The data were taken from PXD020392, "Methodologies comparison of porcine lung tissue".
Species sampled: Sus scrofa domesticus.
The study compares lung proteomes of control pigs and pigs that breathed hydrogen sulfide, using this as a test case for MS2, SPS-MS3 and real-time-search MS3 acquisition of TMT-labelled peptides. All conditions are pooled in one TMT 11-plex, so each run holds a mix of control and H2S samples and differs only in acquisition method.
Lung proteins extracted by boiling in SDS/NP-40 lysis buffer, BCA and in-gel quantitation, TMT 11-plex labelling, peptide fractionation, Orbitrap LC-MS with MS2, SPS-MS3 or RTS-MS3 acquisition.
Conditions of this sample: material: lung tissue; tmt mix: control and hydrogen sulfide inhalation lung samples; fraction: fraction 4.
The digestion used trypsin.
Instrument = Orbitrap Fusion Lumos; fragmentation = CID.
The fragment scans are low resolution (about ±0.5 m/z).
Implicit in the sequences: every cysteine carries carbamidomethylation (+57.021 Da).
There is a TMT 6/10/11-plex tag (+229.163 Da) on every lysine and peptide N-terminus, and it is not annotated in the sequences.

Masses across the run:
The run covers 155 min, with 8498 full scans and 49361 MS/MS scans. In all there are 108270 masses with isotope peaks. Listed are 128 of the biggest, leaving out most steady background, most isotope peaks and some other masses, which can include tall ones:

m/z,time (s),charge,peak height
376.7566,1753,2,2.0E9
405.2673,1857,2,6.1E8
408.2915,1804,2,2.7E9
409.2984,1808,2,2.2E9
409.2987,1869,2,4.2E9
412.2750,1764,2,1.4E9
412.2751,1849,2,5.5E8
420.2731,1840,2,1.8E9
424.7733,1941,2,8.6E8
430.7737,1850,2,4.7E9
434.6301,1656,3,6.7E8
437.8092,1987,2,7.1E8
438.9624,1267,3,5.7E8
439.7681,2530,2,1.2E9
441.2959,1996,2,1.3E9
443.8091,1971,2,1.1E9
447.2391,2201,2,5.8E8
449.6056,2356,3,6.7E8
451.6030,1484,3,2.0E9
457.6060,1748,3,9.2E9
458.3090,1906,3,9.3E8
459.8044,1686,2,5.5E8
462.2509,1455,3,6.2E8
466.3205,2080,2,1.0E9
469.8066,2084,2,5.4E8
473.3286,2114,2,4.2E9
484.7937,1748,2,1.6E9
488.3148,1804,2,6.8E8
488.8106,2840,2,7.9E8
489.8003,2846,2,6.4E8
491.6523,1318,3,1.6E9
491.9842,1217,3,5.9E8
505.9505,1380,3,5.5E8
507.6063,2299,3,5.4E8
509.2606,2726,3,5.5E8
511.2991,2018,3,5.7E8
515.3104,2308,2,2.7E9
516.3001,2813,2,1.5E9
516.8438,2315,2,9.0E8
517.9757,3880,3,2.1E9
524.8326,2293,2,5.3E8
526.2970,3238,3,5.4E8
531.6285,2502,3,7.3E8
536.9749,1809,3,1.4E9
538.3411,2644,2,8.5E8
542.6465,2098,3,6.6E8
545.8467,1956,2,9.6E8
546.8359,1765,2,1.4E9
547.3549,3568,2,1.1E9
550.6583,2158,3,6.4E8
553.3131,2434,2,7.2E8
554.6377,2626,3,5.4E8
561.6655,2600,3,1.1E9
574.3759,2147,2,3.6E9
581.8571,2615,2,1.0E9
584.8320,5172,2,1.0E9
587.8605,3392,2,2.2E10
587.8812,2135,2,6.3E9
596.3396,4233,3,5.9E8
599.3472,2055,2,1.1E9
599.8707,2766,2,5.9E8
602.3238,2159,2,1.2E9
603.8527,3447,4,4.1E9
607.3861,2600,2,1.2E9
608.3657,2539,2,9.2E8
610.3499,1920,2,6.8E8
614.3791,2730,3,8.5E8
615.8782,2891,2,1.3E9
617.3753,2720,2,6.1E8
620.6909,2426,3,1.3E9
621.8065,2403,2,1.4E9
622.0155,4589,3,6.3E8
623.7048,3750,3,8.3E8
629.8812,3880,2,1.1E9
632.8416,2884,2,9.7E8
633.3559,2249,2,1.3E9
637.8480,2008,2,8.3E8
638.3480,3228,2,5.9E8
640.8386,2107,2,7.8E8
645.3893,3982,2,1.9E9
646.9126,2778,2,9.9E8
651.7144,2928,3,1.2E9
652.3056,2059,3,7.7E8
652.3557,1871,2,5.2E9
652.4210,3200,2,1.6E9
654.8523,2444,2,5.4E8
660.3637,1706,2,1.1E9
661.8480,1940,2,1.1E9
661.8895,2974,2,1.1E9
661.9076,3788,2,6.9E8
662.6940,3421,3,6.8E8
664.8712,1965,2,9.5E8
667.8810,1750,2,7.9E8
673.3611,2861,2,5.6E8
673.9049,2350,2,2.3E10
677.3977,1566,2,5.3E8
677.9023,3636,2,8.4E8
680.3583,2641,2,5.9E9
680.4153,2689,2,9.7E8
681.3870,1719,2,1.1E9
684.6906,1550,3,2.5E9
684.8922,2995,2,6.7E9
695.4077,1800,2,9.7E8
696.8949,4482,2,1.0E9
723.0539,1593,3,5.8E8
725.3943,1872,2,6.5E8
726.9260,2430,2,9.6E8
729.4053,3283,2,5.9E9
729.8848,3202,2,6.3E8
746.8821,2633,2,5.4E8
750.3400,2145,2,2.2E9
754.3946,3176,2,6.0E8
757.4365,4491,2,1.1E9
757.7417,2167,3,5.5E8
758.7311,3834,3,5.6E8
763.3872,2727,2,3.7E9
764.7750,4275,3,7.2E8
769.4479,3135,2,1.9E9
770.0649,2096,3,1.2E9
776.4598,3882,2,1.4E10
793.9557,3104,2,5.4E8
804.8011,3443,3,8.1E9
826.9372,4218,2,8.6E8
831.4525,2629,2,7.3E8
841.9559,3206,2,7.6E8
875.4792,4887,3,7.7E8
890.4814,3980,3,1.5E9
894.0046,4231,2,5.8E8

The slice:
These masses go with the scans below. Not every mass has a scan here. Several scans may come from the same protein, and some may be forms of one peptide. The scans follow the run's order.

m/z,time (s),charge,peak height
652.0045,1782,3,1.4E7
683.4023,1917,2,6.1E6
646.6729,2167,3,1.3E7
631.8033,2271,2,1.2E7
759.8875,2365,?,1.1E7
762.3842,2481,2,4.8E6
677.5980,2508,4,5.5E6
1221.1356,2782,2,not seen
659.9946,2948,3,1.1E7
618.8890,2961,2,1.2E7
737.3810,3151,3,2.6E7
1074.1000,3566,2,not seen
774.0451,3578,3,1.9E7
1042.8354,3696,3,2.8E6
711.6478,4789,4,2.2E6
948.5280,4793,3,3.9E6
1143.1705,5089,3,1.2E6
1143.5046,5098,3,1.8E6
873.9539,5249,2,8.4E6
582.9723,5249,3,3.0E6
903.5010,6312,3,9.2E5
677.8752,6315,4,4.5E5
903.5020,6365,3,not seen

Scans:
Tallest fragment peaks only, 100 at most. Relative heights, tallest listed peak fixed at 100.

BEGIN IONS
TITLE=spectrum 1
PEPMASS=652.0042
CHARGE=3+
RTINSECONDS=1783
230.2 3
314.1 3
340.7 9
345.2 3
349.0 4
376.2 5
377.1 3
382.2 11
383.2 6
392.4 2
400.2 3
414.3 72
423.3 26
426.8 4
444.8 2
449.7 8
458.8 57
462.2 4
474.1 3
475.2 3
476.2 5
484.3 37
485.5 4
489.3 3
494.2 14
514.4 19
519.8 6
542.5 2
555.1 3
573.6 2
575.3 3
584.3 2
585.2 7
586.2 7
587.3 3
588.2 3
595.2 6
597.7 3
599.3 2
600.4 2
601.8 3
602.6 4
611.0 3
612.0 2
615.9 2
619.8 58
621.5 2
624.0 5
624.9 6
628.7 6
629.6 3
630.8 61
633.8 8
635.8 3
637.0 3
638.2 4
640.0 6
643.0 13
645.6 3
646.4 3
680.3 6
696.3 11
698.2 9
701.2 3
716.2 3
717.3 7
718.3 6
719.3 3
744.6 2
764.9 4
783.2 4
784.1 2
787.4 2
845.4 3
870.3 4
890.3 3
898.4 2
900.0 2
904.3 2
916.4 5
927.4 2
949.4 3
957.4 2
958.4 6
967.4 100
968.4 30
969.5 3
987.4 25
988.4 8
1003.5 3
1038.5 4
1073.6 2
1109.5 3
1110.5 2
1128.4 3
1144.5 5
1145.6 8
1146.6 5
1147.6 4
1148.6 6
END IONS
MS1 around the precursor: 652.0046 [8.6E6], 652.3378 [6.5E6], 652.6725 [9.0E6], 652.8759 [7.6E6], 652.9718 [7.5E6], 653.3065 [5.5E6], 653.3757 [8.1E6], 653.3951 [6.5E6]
Peak annotations:
y5 599.3
y6 696.3
y7 783.2
y8 870.3
y9 967.4
y9++ 484.3
y10 1038.5
y11 1109.5
b2 400.2
b3 514.4
b5 698.2
b6 845.4
b6++ 423.3
b7 916.4
b7++ 458.8
b8 987.4
y12-H2O++ 619.8
b2-H2O 382.2
b5-H2O 680.3
b7-H2O 898.4
b8++ or y4-H2O 494.2
y7 isotope 784.1
y9 isotope 968.4
b8 isotope 988.4
y11 isotope 1110.5
Proposed peptides:
1. AVNPSM(ox)AAPSSPSLSHR | near certain, 99%
Source protein: Tensin 1 (A0A8D1EGZ7)

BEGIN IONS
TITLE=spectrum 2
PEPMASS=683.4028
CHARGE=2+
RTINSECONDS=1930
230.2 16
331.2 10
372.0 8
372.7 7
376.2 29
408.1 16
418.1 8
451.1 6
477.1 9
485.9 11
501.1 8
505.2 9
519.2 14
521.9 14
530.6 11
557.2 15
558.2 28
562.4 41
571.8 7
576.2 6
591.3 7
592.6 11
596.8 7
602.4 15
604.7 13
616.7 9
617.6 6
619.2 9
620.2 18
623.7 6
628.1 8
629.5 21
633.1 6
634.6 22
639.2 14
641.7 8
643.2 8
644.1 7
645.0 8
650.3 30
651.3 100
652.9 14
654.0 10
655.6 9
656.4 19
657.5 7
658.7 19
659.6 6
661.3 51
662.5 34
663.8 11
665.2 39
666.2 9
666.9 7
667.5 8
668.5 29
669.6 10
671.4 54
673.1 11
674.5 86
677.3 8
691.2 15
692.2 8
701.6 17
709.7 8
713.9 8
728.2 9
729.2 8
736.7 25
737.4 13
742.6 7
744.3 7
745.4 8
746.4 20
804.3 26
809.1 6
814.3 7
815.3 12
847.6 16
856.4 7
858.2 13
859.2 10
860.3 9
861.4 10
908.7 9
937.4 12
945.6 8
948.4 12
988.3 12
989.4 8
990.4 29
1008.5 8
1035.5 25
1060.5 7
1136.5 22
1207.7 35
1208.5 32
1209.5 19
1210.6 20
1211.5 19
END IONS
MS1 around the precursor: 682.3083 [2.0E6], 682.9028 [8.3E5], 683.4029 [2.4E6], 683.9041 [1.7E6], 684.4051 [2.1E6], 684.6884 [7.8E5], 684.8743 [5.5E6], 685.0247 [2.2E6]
Peak annotations:
y1 376.2
y2 505.2
y3 562.4
y5 746.4
y6 847.6
y7 948.4
y8 1035.5
b1 331.2
b2 418.1
b3 519.2
b4 620.2
b5 691.2
b6 804.3
b7 861.4
b8 990.4
b3-H2O 501.1
precursor-H2O++ 674.5
b5 isotope 692.2
Proposed peptides:
1. TSTTALGEK | near certain, 99%
Source protein: Elongin-A (A0A8D1FSM7)

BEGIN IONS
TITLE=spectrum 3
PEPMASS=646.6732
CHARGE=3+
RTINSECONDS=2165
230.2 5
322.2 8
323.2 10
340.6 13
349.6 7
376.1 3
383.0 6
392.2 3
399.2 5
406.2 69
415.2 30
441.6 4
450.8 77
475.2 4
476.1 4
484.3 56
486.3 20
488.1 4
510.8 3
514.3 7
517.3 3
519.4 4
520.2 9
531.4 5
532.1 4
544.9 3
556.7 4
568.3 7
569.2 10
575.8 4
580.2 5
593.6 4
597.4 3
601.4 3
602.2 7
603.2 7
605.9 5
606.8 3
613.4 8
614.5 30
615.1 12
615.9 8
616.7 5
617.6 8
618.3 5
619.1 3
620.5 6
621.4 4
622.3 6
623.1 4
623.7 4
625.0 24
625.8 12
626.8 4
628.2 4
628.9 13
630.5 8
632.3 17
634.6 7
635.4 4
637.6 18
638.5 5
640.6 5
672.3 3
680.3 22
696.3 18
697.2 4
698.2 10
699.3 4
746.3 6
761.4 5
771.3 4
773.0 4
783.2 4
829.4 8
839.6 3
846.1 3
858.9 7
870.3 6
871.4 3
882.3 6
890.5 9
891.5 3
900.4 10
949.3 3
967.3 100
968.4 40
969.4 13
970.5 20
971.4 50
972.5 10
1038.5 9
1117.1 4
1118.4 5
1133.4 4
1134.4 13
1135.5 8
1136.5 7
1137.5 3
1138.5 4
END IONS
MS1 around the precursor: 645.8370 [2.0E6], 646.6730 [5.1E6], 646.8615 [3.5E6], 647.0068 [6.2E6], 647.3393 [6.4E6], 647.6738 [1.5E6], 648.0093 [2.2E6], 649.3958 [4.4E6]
Compared with scan 1, the neutral mass is about 15.99 Da lighter. Recurring here: scan 1's b3, b5, y6, y7, y8, y9, y9++ and y10. Moved by the same mass, divided by the ion's charge: that scan's b6 to 829.4, b6++ to 415.2, b7 to 900.4, b7++ to 450.8, b8 to 971.4.
Peak annotations:
y3 399.2
y6 696.3
y7 783.2
y8 870.3
y9 967.3
y9++ 484.3
y9+++ 323.2
y10 1038.5
y10++ 520.2
b3 514.3
b5 698.2
b6 829.4
b6++ 415.2
b7 900.4
b7++ 450.8
b8 971.4
b5-H2O 680.3
b10-H2O++ 569.2
a3 or b8++ 486.3
y6 isotope 697.2
b5 isotope 699.3
y8 isotope 871.4
y9 isotope 968.4
b8 isotope 972.5
Proposed peptides:
1. AVNPSMAAPSSPSLSHR | near certain, 99%
Source protein: Tensin 1 (A0A8D1EGZ7)

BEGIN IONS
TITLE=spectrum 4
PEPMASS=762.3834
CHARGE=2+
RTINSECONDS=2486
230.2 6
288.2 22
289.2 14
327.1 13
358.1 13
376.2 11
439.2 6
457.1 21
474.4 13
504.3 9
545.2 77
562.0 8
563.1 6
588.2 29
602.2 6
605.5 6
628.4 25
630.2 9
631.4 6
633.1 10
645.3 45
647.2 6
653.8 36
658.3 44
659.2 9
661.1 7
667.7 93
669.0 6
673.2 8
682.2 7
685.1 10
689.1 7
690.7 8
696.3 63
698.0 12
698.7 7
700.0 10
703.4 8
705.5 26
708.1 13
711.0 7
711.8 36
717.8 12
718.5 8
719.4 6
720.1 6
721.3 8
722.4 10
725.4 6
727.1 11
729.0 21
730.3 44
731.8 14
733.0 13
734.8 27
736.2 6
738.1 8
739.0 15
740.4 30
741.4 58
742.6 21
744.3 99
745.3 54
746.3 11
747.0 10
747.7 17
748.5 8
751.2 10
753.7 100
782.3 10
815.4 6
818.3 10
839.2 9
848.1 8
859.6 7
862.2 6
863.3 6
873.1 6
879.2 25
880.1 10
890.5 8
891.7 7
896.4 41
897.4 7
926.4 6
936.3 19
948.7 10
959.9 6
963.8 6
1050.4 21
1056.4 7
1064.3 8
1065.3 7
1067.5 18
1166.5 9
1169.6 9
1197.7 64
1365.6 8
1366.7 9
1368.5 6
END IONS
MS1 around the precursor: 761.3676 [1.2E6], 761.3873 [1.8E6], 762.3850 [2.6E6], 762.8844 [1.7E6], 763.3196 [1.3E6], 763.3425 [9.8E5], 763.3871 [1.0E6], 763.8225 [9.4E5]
Peak annotations:
y3 327.1
y7 685.1
y8 782.3
y9 879.2
y10 936.3
y11 1067.5
y12 1166.5
b1 358.1
b3 588.2
b4 645.3
b6 839.2
b7 896.4
b9 1050.4
b10 1197.7
b11++ 667.7
b12++ 696.3
y9-NH3 862.2
b2-H2O 439.2
b5-NH3 725.4
b2 or y4-NH3 457.1
y6 or b4-NH3 628.4
precursor-H2O++ 753.7
y9 isotope 880.1
b7 isotope 897.4
Proposed peptides:
1. QVMGPPGPGFHGN | near certain, 99%
Source protein: Tensin 1 (A0A8D1EGZ7)

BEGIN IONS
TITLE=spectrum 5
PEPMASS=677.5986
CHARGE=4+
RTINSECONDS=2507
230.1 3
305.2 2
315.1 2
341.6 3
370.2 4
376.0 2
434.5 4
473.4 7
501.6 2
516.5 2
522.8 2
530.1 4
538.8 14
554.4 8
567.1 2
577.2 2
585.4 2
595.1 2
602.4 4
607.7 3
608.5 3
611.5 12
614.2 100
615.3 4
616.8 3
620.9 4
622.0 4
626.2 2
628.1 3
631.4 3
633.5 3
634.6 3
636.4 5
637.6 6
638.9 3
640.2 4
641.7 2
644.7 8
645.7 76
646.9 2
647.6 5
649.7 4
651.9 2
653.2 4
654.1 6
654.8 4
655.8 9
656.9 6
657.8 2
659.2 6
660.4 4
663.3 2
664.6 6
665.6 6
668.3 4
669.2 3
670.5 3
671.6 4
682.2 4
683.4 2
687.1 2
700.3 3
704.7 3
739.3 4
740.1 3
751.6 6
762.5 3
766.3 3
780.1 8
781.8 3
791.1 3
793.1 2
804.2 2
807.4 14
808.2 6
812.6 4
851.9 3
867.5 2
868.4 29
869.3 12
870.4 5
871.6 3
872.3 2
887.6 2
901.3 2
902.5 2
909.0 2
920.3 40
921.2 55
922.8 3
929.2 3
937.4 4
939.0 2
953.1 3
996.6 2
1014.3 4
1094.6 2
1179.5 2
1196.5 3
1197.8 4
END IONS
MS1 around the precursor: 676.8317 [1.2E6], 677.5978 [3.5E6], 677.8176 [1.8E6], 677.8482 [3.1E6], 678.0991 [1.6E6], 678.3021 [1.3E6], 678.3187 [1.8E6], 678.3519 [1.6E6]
Peak annotations:
y3 647.6
y4 762.5
y11++ 807.4
y13++ 920.3
y13+++ 614.2
b4 554.4
b5 611.5
b8 868.4
b10 1094.6
y11+++ or b10-H2O++ 538.8
b8 isotope 869.3
Proposed peptides:
1. AGPVGAGEPEPPLDYHEDDKR | near certain, 99%
Source protein: Anoctamin (ANO1, A0A4X1SIL3)

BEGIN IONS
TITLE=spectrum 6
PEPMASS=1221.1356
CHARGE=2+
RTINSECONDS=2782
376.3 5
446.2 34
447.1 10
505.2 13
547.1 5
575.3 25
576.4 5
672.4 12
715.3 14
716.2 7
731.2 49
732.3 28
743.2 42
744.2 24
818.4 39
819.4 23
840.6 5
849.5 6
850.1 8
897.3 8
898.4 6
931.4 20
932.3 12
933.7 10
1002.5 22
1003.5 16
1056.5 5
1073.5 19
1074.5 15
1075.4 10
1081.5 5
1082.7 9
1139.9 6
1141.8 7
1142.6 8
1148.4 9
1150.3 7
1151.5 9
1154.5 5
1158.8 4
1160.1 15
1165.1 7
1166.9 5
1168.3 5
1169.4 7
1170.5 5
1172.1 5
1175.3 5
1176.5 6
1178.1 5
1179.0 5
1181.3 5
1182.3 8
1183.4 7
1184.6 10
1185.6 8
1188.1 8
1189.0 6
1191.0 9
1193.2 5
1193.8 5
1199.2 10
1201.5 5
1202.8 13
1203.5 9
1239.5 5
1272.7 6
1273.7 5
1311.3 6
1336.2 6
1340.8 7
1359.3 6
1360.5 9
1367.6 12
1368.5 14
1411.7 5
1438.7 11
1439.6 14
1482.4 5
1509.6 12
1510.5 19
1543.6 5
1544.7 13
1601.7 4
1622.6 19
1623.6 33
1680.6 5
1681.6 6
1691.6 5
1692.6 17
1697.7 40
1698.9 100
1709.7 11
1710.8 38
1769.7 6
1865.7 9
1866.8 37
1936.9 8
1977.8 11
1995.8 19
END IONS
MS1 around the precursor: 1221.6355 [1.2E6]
Peak annotations:
y1 376.3
y2 505.2
y4 731.2
y5 818.4
y6 931.4
y7 1002.5
y8 1073.5
y9 1201.5
y10 1272.7
y13 1543.6
y15 1697.7
y15++ 849.5
y17 1865.7
y17++ 933.7
b2 446.2
b3 575.3
b4 672.4
b5 743.2
b7 897.3
b9 1081.5
b10 1168.3
b11 1239.5
b12 1367.6
b13 1438.7
b14 1509.6
b15 1622.6
b16 1709.7
y8-NH3 1056.5
y9-NH3 1184.6
y15-NH3 1680.6
b16-NH3 1692.6
a3 547.1
a5 715.3
b2 isotope 447.1
b3 isotope 576.4
y4 isotope 732.3
b5 isotope 744.2
y5 isotope 819.4
b7 isotope 898.4
y6 isotope 932.3
y7 isotope 1003.5
y8 isotope 1074.5
y9-NH3 isotope 1185.6
y10 isotope 1273.7
Proposed peptides:
1. TDEPAPGPSSAQAALSPEEK as its M+1 isotope | likely, 70%
2. TDEPAPGPSSAQ(deam)AALSPEEK | long shot, 25%
A deamidated peptide is hard to tell from a heavier isotope of the unmodified one.
Source protein: Tensin 1 (A0A8D1EGZ7)

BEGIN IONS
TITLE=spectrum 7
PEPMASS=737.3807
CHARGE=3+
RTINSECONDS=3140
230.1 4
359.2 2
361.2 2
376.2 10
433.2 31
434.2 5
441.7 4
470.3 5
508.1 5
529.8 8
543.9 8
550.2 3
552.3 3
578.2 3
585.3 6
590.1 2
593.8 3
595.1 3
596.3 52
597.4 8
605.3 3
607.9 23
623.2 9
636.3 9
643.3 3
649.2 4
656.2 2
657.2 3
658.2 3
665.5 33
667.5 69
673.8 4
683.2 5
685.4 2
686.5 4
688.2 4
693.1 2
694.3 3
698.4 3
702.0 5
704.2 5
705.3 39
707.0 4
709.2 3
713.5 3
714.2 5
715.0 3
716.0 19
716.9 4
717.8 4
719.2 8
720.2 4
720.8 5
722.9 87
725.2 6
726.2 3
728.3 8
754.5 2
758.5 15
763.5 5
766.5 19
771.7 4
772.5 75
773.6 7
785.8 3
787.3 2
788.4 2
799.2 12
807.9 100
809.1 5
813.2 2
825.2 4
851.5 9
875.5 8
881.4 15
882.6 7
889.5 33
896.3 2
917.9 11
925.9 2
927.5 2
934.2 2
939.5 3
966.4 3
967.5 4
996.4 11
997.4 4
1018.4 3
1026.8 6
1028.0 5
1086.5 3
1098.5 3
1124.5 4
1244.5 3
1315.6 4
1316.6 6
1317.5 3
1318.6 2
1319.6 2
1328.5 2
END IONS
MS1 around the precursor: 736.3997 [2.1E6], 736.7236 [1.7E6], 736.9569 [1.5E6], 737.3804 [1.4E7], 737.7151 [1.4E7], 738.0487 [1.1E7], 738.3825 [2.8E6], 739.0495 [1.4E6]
Peak annotations:
y1 376.2
y2 433.2
y3 596.3
y4 667.5
y5 766.5
y6 881.4
y7 996.4
y8 1124.5
y9++ 636.3
y10 1328.5
y14+++ 623.2
b3 585.3
b6 939.5
b7 1086.5
b7++ 543.9
b8++ 607.9
b9++ 665.5
b10++ 722.9
b11++ 772.5
b12++ 807.9
b13++ 889.5
b14++ 917.9
y1-NH3 359.2
b12-H2O++ or b12-NH3++ 799.2
y2 isotope 434.2
y3 isotope 597.4
y7 isotope 997.4
Proposed peptides:
1. LIEHCGFQDDVAYGK | near certain, 99%
Source protein: Unconventional myosin-Id (MYO1D, A0A0B8RTG1)

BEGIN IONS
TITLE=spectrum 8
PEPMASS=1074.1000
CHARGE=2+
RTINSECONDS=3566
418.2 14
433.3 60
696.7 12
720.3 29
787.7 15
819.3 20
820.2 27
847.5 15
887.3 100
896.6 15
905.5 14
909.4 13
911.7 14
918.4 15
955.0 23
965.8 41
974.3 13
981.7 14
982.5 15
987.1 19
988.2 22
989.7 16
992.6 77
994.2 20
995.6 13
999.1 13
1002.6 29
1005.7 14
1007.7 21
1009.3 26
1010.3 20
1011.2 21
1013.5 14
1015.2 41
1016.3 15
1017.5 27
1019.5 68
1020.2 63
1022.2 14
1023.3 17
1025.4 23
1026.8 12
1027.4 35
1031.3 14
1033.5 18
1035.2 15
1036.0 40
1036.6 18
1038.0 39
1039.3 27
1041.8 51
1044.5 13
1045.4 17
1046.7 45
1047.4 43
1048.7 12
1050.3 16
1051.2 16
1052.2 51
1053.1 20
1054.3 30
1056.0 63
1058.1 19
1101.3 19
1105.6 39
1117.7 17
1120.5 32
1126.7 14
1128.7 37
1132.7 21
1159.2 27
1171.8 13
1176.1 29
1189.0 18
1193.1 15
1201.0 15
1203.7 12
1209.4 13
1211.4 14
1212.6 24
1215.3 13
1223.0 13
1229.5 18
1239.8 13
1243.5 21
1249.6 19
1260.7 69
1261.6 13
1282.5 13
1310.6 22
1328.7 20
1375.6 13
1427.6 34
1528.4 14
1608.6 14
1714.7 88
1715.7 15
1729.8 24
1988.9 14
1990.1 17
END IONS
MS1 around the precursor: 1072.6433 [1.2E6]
Peak annotations:
y2 433.3
y5 720.3
y6 819.3
y7 918.4
y8 1019.5
y9 1132.7
y10 1260.7
y11 1375.6
y15 1729.8
b2 418.2
b7 887.3
b8 1015.2
b9 1128.7
b10 1229.5
b11 1328.7
b12 1427.6
b15 1714.7
b10-NH3 1212.6
b11-H2O 1310.6
b8 isotope 1016.3
y10 isotope 1261.6
b15 isotope 1715.7
Proposed peptides:
1. TSPGSLDQITVVTADGK | near certain, 99%
Source protein: Ribosome-recycling factor, mitochondrial (MRRF, A0A8D0KEA5)

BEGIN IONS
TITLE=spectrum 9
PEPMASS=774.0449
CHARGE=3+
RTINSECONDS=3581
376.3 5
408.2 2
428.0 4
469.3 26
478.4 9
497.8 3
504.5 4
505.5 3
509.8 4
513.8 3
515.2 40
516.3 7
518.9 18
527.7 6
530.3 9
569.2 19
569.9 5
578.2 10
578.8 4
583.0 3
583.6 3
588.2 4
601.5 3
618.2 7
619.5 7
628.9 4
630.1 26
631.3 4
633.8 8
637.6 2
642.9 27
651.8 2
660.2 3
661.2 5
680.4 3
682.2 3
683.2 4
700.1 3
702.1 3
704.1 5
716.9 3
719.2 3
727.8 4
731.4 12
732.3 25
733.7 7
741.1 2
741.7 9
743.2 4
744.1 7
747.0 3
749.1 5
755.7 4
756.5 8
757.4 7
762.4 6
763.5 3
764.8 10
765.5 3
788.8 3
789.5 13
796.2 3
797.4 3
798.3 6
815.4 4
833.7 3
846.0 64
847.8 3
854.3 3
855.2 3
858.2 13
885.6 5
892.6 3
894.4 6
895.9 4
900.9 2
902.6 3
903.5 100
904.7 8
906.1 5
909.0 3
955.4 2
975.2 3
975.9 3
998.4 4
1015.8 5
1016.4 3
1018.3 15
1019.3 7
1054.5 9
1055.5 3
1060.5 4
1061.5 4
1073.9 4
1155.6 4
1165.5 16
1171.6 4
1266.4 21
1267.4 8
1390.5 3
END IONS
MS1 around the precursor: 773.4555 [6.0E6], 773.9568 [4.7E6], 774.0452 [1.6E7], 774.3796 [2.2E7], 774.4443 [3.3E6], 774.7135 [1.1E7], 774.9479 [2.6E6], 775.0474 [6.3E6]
Peak annotations:
y4 515.2
y5 630.1
y6 743.2
y7 858.2
y8 1018.3
y9 1165.5
y10 1266.4
b2 530.3
b5 854.3
b6 955.4
b6++ 478.4
b7 1054.5
b8 1155.6
b8++ 578.2
b10++ 732.3
b11++ 789.5
b12++ 846.0
b13++ 903.5
b6-H2O++ 469.3
b7-H2O++ 518.9
b8-H2O++ 569.2
b9-H2O++ 642.9
y4 isotope 516.3
y5 isotope 631.3
y8 isotope 1019.3
b7 isotope 1055.5
y10 isotope 1267.4
Proposed peptides:
1. HYPLNTVTFCDLDPQDR | near certain, 99%
Source protein: Tensin 1 (A0A8D1EGZ7)

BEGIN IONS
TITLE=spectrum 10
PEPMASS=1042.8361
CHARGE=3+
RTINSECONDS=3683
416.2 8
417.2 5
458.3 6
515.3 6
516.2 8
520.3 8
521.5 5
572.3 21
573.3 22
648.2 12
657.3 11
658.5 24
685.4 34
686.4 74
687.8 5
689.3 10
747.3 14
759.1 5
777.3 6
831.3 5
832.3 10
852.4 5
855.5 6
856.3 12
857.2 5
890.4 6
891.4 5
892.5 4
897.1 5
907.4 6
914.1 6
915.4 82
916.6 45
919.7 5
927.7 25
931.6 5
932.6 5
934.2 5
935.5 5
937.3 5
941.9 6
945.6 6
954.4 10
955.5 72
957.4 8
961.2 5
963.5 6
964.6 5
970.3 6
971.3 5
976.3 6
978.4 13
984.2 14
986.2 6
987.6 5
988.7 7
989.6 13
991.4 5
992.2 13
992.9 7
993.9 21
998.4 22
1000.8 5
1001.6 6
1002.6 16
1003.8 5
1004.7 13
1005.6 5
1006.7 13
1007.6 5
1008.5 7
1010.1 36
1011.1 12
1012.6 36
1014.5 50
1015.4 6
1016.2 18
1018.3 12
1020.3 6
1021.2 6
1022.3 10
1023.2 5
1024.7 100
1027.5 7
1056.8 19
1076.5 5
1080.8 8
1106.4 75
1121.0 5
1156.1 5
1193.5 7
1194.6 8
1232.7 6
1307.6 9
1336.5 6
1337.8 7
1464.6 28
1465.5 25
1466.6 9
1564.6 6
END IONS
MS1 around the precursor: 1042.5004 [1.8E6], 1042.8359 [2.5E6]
Peak annotations:
y4 689.3
y6 915.4
y7 1014.5
y8++ 572.3
y11 1564.6
y15++ 1024.7
b6 931.6
b9 1336.5
b10 1464.6
b13++ 927.7
b14++ 992.2
b15++ 1056.8
b16++ 1106.4
y6 isotope 916.6
y7 isotope 1015.4
b10 isotope 1465.5
Proposed peptides:
1. TPEVFQM(ox)EEQPEYEEVPEPESK as its M+1 isotope | toss-up, 55%
2. TP(ox)EVFQMEEQPEYEEVPEPESK as its M+1 isotope | long shot, 25%
3. other | long shot, 20%
Positional isomers that this scan does not fully resolve.
Source protein: Hematopoietic lineage cell-specific protein (A0A8D1CIQ0), if the peptide is right

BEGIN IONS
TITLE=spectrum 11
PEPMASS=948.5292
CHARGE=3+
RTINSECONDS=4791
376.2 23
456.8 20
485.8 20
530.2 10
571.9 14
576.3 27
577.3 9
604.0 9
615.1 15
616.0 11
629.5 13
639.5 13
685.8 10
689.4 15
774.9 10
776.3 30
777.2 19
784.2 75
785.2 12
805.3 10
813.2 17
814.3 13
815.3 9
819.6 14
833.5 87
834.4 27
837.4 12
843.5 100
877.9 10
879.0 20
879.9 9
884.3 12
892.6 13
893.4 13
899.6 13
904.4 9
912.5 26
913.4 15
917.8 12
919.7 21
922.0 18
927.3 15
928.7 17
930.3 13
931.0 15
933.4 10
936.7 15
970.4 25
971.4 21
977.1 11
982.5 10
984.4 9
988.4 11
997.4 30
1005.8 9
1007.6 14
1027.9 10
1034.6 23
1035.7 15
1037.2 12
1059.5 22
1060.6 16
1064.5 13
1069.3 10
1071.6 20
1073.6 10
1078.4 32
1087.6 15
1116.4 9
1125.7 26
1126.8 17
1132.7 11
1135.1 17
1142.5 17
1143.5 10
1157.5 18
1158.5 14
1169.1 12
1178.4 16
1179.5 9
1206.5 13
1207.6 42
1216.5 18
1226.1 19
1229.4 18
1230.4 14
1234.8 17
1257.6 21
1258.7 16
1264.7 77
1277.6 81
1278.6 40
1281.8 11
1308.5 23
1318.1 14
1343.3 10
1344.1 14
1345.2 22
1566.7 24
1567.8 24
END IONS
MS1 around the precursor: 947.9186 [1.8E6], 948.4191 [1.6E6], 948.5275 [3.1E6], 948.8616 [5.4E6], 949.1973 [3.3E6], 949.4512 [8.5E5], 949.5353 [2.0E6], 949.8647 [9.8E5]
Peak annotations:
y1 376.2
y3 576.3
y4 689.4
y6 833.5
y7 970.4
y8 1071.6
y9 1142.5
y9++ 571.9
y10 1257.6
y10++ 629.5
y11++ 685.8
y13++ 784.2
y14++ 819.6
y22++ 1264.7
y22+++ 843.5
b7 912.5
b8 1059.5
b9 1206.5
b10 1277.6
b18++ 1034.6
b19++ 1078.4
b22++ 1234.8
y3 isotope 577.3
y6 isotope 834.4
b7 isotope 913.4
b8 isotope 1060.6
y9 isotope 1143.5
y10 isotope 1258.7
b10 isotope 1278.6
Proposed peptides:
1. SPPSSQVFFAPVLDATHGSLSLK | near certain, 99%
Source protein: Endothelial cell adhesion molecule (A0A8D1MYX6)

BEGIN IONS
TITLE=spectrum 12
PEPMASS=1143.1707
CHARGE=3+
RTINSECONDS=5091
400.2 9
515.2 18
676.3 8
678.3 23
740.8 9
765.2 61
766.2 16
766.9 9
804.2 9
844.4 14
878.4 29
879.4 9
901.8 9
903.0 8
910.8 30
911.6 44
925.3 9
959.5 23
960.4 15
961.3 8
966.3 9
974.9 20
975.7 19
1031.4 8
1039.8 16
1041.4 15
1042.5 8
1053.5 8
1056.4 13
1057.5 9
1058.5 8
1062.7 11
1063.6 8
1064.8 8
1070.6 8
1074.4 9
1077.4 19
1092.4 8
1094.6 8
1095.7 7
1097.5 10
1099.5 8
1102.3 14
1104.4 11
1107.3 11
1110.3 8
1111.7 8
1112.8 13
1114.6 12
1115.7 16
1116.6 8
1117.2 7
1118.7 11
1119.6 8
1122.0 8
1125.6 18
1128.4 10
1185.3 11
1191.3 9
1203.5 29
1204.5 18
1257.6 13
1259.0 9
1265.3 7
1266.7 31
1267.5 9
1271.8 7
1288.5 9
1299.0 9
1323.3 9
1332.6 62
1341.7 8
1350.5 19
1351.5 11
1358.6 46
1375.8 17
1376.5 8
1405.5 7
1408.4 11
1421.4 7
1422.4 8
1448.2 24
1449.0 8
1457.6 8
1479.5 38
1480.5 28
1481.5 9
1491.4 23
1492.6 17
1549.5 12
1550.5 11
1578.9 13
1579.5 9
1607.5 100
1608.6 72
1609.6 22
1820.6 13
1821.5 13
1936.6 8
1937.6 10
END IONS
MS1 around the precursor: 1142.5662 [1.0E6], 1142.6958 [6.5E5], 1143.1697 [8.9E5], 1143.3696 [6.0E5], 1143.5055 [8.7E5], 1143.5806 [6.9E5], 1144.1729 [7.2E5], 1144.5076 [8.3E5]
Peak annotations:
y3 400.2
y4 515.2
y5 678.3
y6 765.2
y7 878.4
y8 1041.4
y9 1128.4
y10 1257.6
y12 1491.4
y15 1820.6
y15++ 910.8
y16++ 974.9
y17++ 1039.8
y18++ 1112.8
b6 844.4
b7 959.5
b8 1074.4
b9 1203.5
b10 1350.5
b11 1479.5
b12 1607.5
b15 1936.6
b22++ 1375.8
b23++ 1457.6
b25++ 1578.9
y9-H2O 1110.3
b8-H2O 1056.4
b20-H2O++ 1266.7
b23-H2O++ 1448.2
y6 isotope 766.2
y7 isotope 879.4
b7 isotope 960.4
y8 isotope 1042.5
b8-H2O isotope 1057.5
b9 isotope 1204.5
b10 isotope 1351.5
b11 isotope 1480.5
y12 isotope 1492.6
b12 isotope 1608.6
y15 isotope 1821.5
b15 isotope 1937.6
Proposed peptides:
1. AEEADVDDEFEQPTMSFESYLSYDQPR | near certain, 99%
Source protein: Elongin-A (A0A8D1FSM7)

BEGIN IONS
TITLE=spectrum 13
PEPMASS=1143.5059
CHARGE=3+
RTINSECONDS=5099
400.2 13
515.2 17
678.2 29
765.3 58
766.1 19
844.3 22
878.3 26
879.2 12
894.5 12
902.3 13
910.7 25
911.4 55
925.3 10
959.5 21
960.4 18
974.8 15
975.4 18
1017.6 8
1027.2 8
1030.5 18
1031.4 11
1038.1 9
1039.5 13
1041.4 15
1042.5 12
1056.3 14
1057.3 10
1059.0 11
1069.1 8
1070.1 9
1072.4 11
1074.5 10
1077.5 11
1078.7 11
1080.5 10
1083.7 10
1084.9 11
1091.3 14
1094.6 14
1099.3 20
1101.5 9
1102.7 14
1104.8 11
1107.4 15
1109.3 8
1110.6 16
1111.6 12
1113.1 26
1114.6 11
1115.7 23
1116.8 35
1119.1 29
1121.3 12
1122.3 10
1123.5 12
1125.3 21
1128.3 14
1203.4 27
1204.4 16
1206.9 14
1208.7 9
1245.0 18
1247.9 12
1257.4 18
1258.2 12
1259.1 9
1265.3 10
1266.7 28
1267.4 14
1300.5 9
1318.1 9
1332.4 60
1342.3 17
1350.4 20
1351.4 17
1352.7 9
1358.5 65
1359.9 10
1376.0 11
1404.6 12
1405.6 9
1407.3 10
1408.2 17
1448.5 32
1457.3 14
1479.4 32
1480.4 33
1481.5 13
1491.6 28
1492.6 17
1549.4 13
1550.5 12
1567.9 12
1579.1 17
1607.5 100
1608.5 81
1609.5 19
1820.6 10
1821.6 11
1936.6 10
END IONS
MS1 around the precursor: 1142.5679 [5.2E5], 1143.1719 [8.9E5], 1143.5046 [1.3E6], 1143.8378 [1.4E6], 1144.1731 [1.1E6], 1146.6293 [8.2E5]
Peak annotations:
y3 400.2
y4 515.2
y5 678.2
y6 765.3
y7 878.3
y8 1041.4
y9 1128.3
y10 1257.4
y11 1404.6
y12 1491.6
y15 1820.6
y15++ 911.4
y16++ 974.8
y17++ 1039.5
y18++ 1113.1
y22++ 1342.3
b6 844.3
b8 1074.5
b9 1203.4
b10 1350.4
b11 1479.4
b12 1607.5
b15 1936.6
b22++ 1376.0
b23++ 1457.3
b25++ 1579.1
b8-H2O 1056.3
b14-H2O++ 894.5
b23-H2O++ 1448.5
b21++ or b10-H2O 1332.4
y6 isotope 766.1
y7 isotope 879.2
y8 isotope 1042.5
b8-H2O isotope 1057.3
b9 isotope 1204.4
y10 isotope 1258.2
b10 isotope 1351.4
y11 isotope 1405.6
b11 isotope 1480.4
y12 isotope 1492.6
b12 isotope 1608.5
y15 isotope 1821.6
Proposed peptides:
1. AEEADVDDEFEQPTMSFESYLSYDQPR as its M+1 isotope | near certain, 99%
Source protein: Elongin-A (A0A8D1FSM7)

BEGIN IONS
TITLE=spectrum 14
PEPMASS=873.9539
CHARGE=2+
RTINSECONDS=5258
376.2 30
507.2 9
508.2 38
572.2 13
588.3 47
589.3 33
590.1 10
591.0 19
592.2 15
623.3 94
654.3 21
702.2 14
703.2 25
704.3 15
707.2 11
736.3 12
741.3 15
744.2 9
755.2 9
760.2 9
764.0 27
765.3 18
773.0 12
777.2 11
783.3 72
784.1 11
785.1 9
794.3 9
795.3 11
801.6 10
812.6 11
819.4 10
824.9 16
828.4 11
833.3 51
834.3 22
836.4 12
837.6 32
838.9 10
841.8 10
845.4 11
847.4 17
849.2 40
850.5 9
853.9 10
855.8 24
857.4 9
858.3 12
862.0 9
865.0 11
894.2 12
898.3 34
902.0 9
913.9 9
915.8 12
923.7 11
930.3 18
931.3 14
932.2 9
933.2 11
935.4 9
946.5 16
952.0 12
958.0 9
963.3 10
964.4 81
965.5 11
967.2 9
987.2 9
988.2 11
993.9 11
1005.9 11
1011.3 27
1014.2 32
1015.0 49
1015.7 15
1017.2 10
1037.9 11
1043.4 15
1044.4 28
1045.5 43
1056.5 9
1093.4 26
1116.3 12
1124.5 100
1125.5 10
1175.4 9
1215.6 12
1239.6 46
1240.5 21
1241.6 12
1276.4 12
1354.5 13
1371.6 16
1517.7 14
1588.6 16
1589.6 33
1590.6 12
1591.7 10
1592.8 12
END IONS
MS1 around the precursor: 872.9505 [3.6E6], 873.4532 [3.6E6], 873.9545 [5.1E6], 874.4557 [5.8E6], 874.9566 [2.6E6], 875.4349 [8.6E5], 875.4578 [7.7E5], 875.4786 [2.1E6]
Peak annotations:
y1 376.2
y2 507.2
y3 654.3
y4 783.3
y5 898.3
y6 1011.3
y7 1124.5
y8 1239.6
y9 1354.5
b2 508.2
b3 623.3
b4 736.3
b6 964.4
b7 1093.4
b9 1371.6
y4-H2O 765.3
b6-H2O 946.5
precursor-H2O++ 865.0
y4 isotope 784.1
b6 isotope 965.5
y7 isotope 1125.5
Proposed peptides:
1. YDDLIDEFMK | near certain, 99%
Source protein: Malic enzyme (A0A8D1Z6X9)

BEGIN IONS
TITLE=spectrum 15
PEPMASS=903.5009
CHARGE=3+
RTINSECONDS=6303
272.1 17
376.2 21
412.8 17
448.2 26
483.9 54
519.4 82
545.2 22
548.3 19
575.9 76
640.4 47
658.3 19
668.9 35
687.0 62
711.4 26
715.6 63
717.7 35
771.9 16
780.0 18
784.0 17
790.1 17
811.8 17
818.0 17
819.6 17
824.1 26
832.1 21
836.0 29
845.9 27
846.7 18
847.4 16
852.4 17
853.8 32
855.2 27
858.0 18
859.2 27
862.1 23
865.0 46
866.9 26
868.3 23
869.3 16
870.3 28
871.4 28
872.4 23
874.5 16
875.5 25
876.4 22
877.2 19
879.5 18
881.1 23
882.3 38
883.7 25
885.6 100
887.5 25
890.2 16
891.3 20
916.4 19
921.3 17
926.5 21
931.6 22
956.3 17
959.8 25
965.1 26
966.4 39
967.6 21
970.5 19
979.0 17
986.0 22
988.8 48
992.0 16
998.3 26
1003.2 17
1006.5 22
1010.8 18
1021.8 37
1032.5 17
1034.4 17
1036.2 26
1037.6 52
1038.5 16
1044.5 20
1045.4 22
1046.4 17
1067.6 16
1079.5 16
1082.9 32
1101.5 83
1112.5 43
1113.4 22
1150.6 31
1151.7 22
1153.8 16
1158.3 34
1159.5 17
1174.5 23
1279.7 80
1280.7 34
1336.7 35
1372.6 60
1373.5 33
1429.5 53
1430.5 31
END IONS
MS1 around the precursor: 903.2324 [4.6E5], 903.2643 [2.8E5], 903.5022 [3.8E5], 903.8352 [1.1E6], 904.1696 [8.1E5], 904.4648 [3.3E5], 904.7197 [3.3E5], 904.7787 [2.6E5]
Peak annotations:
y2 272.1
y4 545.2
y5 658.3
y7 916.4
y9 1112.5
y11 1372.6
y11++ 687.0
y12 1429.5
y12++ 715.6
y13++ 780.0
b5 711.4
b8 966.4
b9 1037.6
b10 1150.6
b11 1279.7
b11++ 640.4
b12 1336.7
b12++ 668.9
b13++ 717.7
b15++ 847.4
b19++ 1082.9
b8 isotope 967.6
b9 isotope 1038.5
y9 isotope 1113.4
b10 isotope 1151.7
b11 isotope 1280.7
y11 isotope 1373.5
y12 isotope 1430.5
Proposed peptides:
1. LAPSLLAAALEGPYPVEEICLPR | near certain, 99%
Source protein: Protein scribble homolog (A0A4X1UR63)

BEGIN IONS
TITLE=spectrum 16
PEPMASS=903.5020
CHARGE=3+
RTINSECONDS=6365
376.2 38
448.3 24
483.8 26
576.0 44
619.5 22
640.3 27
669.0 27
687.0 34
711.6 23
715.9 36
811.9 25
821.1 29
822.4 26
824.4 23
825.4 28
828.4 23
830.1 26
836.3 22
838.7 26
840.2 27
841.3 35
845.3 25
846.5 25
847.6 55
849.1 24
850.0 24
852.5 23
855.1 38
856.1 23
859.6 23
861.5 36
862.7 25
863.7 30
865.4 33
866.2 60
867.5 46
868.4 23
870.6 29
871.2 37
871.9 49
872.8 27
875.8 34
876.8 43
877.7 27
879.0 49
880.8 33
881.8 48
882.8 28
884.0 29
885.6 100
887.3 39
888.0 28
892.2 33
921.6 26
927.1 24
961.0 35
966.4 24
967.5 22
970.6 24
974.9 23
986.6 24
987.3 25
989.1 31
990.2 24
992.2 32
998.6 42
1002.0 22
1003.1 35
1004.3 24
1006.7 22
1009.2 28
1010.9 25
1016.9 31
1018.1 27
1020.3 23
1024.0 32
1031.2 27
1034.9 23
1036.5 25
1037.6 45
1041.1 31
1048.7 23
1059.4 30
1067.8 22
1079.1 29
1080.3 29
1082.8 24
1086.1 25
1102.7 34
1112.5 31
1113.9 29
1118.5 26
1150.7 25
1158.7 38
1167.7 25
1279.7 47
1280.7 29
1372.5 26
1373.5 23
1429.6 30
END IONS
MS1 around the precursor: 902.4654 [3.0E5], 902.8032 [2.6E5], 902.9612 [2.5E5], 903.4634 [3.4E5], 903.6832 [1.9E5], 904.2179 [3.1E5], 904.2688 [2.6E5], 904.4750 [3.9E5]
The same precursor as scan 15. The peaks in common include scan 15's b11, b12++, b15++, b19++, y9, y11, y11++ and y12.
Peak annotations:
y9 1112.5
y11 1372.5
y11++ 687.0
y12 1429.6
y14++ 836.3
y15++ 871.9
b5 711.6
b6 824.4
b8 966.4
b9 1037.6
b10 1150.7
b11 1279.7
b12++ 669.0
b15++ 847.6
b19++ 1082.8
b15-H2O++ 838.7
b11++ or y5-H2O 640.3
b11 isotope 1280.7
y11 isotope 1373.5
Proposed peptides:
1. LAPSLLAAALEGPYPVEEICLPR | very likely, 90%
Source protein: Protein scribble homolog (A0A4X1UR63)

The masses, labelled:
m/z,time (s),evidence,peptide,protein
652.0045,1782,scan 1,AVNPSM(ox)AAPSSPSLSHR,Tensin 1 (A0A8D1EGZ7)
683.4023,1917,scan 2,TSTTALGEK,Elongin-A (A0A8D1FSM7)
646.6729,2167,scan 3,AVNPSMAAPSSPSLSHR,Tensin 1 (A0A8D1EGZ7)
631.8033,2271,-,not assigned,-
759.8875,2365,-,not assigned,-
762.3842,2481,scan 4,QVMGPPGPGFHGN,Tensin 1 (A0A8D1EGZ7)
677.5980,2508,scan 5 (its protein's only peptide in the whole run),AGPVGAGEPEPPLDYHEDDKR,ANO1 (rests on one peptide)
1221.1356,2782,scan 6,TDEPAPGPSSAQAALSPEEK as its M+1 isotope (uncertain),Tensin 1 (A0A8D1EGZ7)
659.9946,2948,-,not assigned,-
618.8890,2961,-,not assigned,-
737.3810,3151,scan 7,LIEHCGFQDDVAYGK,MYO1D
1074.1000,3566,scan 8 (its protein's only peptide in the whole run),TSPGSLDQITVVTADGK,MRRF (rests on one peptide)
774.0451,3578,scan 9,HYPLNTVTFCDLDPQDR,Tensin 1 (A0A8D1EGZ7)
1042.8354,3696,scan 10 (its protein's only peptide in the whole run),TPEVFQM(ox)EEQPEYEEVPEPESK as its M+1 isotope (uncertain),"Hematopoietic lineage cell-specific protein (A0A8D1CIQ0), if the peptide is right (rests on one peptide)"
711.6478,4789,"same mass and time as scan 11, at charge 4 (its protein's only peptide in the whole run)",SPPSSQVFFAPVLDATHGSLSLK,Endothelial cell adhesion molecule (A0A8D1MYX6) (rests on one peptide)
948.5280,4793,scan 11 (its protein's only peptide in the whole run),SPPSSQVFFAPVLDATHGSLSLK,Endothelial cell adhesion molecule (A0A8D1MYX6) (rests on one peptide)
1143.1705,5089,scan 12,AEEADVDDEFEQPTMSFESYLSYDQPR,Elongin-A (A0A8D1FSM7)
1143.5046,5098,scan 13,AEEADVDDEFEQPTMSFESYLSYDQPR as its M+1 isotope,Elongin-A (A0A8D1FSM7)
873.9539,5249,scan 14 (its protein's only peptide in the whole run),YDDLIDEFMK,Malic enzyme (A0A8D1Z6X9) (rests on one peptide)
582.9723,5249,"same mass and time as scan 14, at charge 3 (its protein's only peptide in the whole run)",YDDLIDEFMK,Malic enzyme (A0A8D1Z6X9) (rests on one peptide)
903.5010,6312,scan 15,LAPSLLAAALEGPYPVEEICLPR,Protein scribble homolog (A0A4X1UR63)
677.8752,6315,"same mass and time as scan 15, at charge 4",LAPSLLAAALEGPYPVEEICLPR,Protein scribble homolog (A0A4X1UR63)
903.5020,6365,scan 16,LAPSLLAAALEGPYPVEEICLPR,Protein scribble homolog (A0A4X1UR63)

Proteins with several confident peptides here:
- Scans 1, 3, 4, 6 and 9: 4 peptides of Tensin 1 (A0A8D1EGZ7). These scans cover residues 650-669, 1458-1487 and 1919-1935 of its 1994 residues.
- Scans 2, 12 and 13: 2 peptides of Elongin-A (A0A8D1FSM7). These scans cover residues 418-444 and 453-461 of its 805 residues.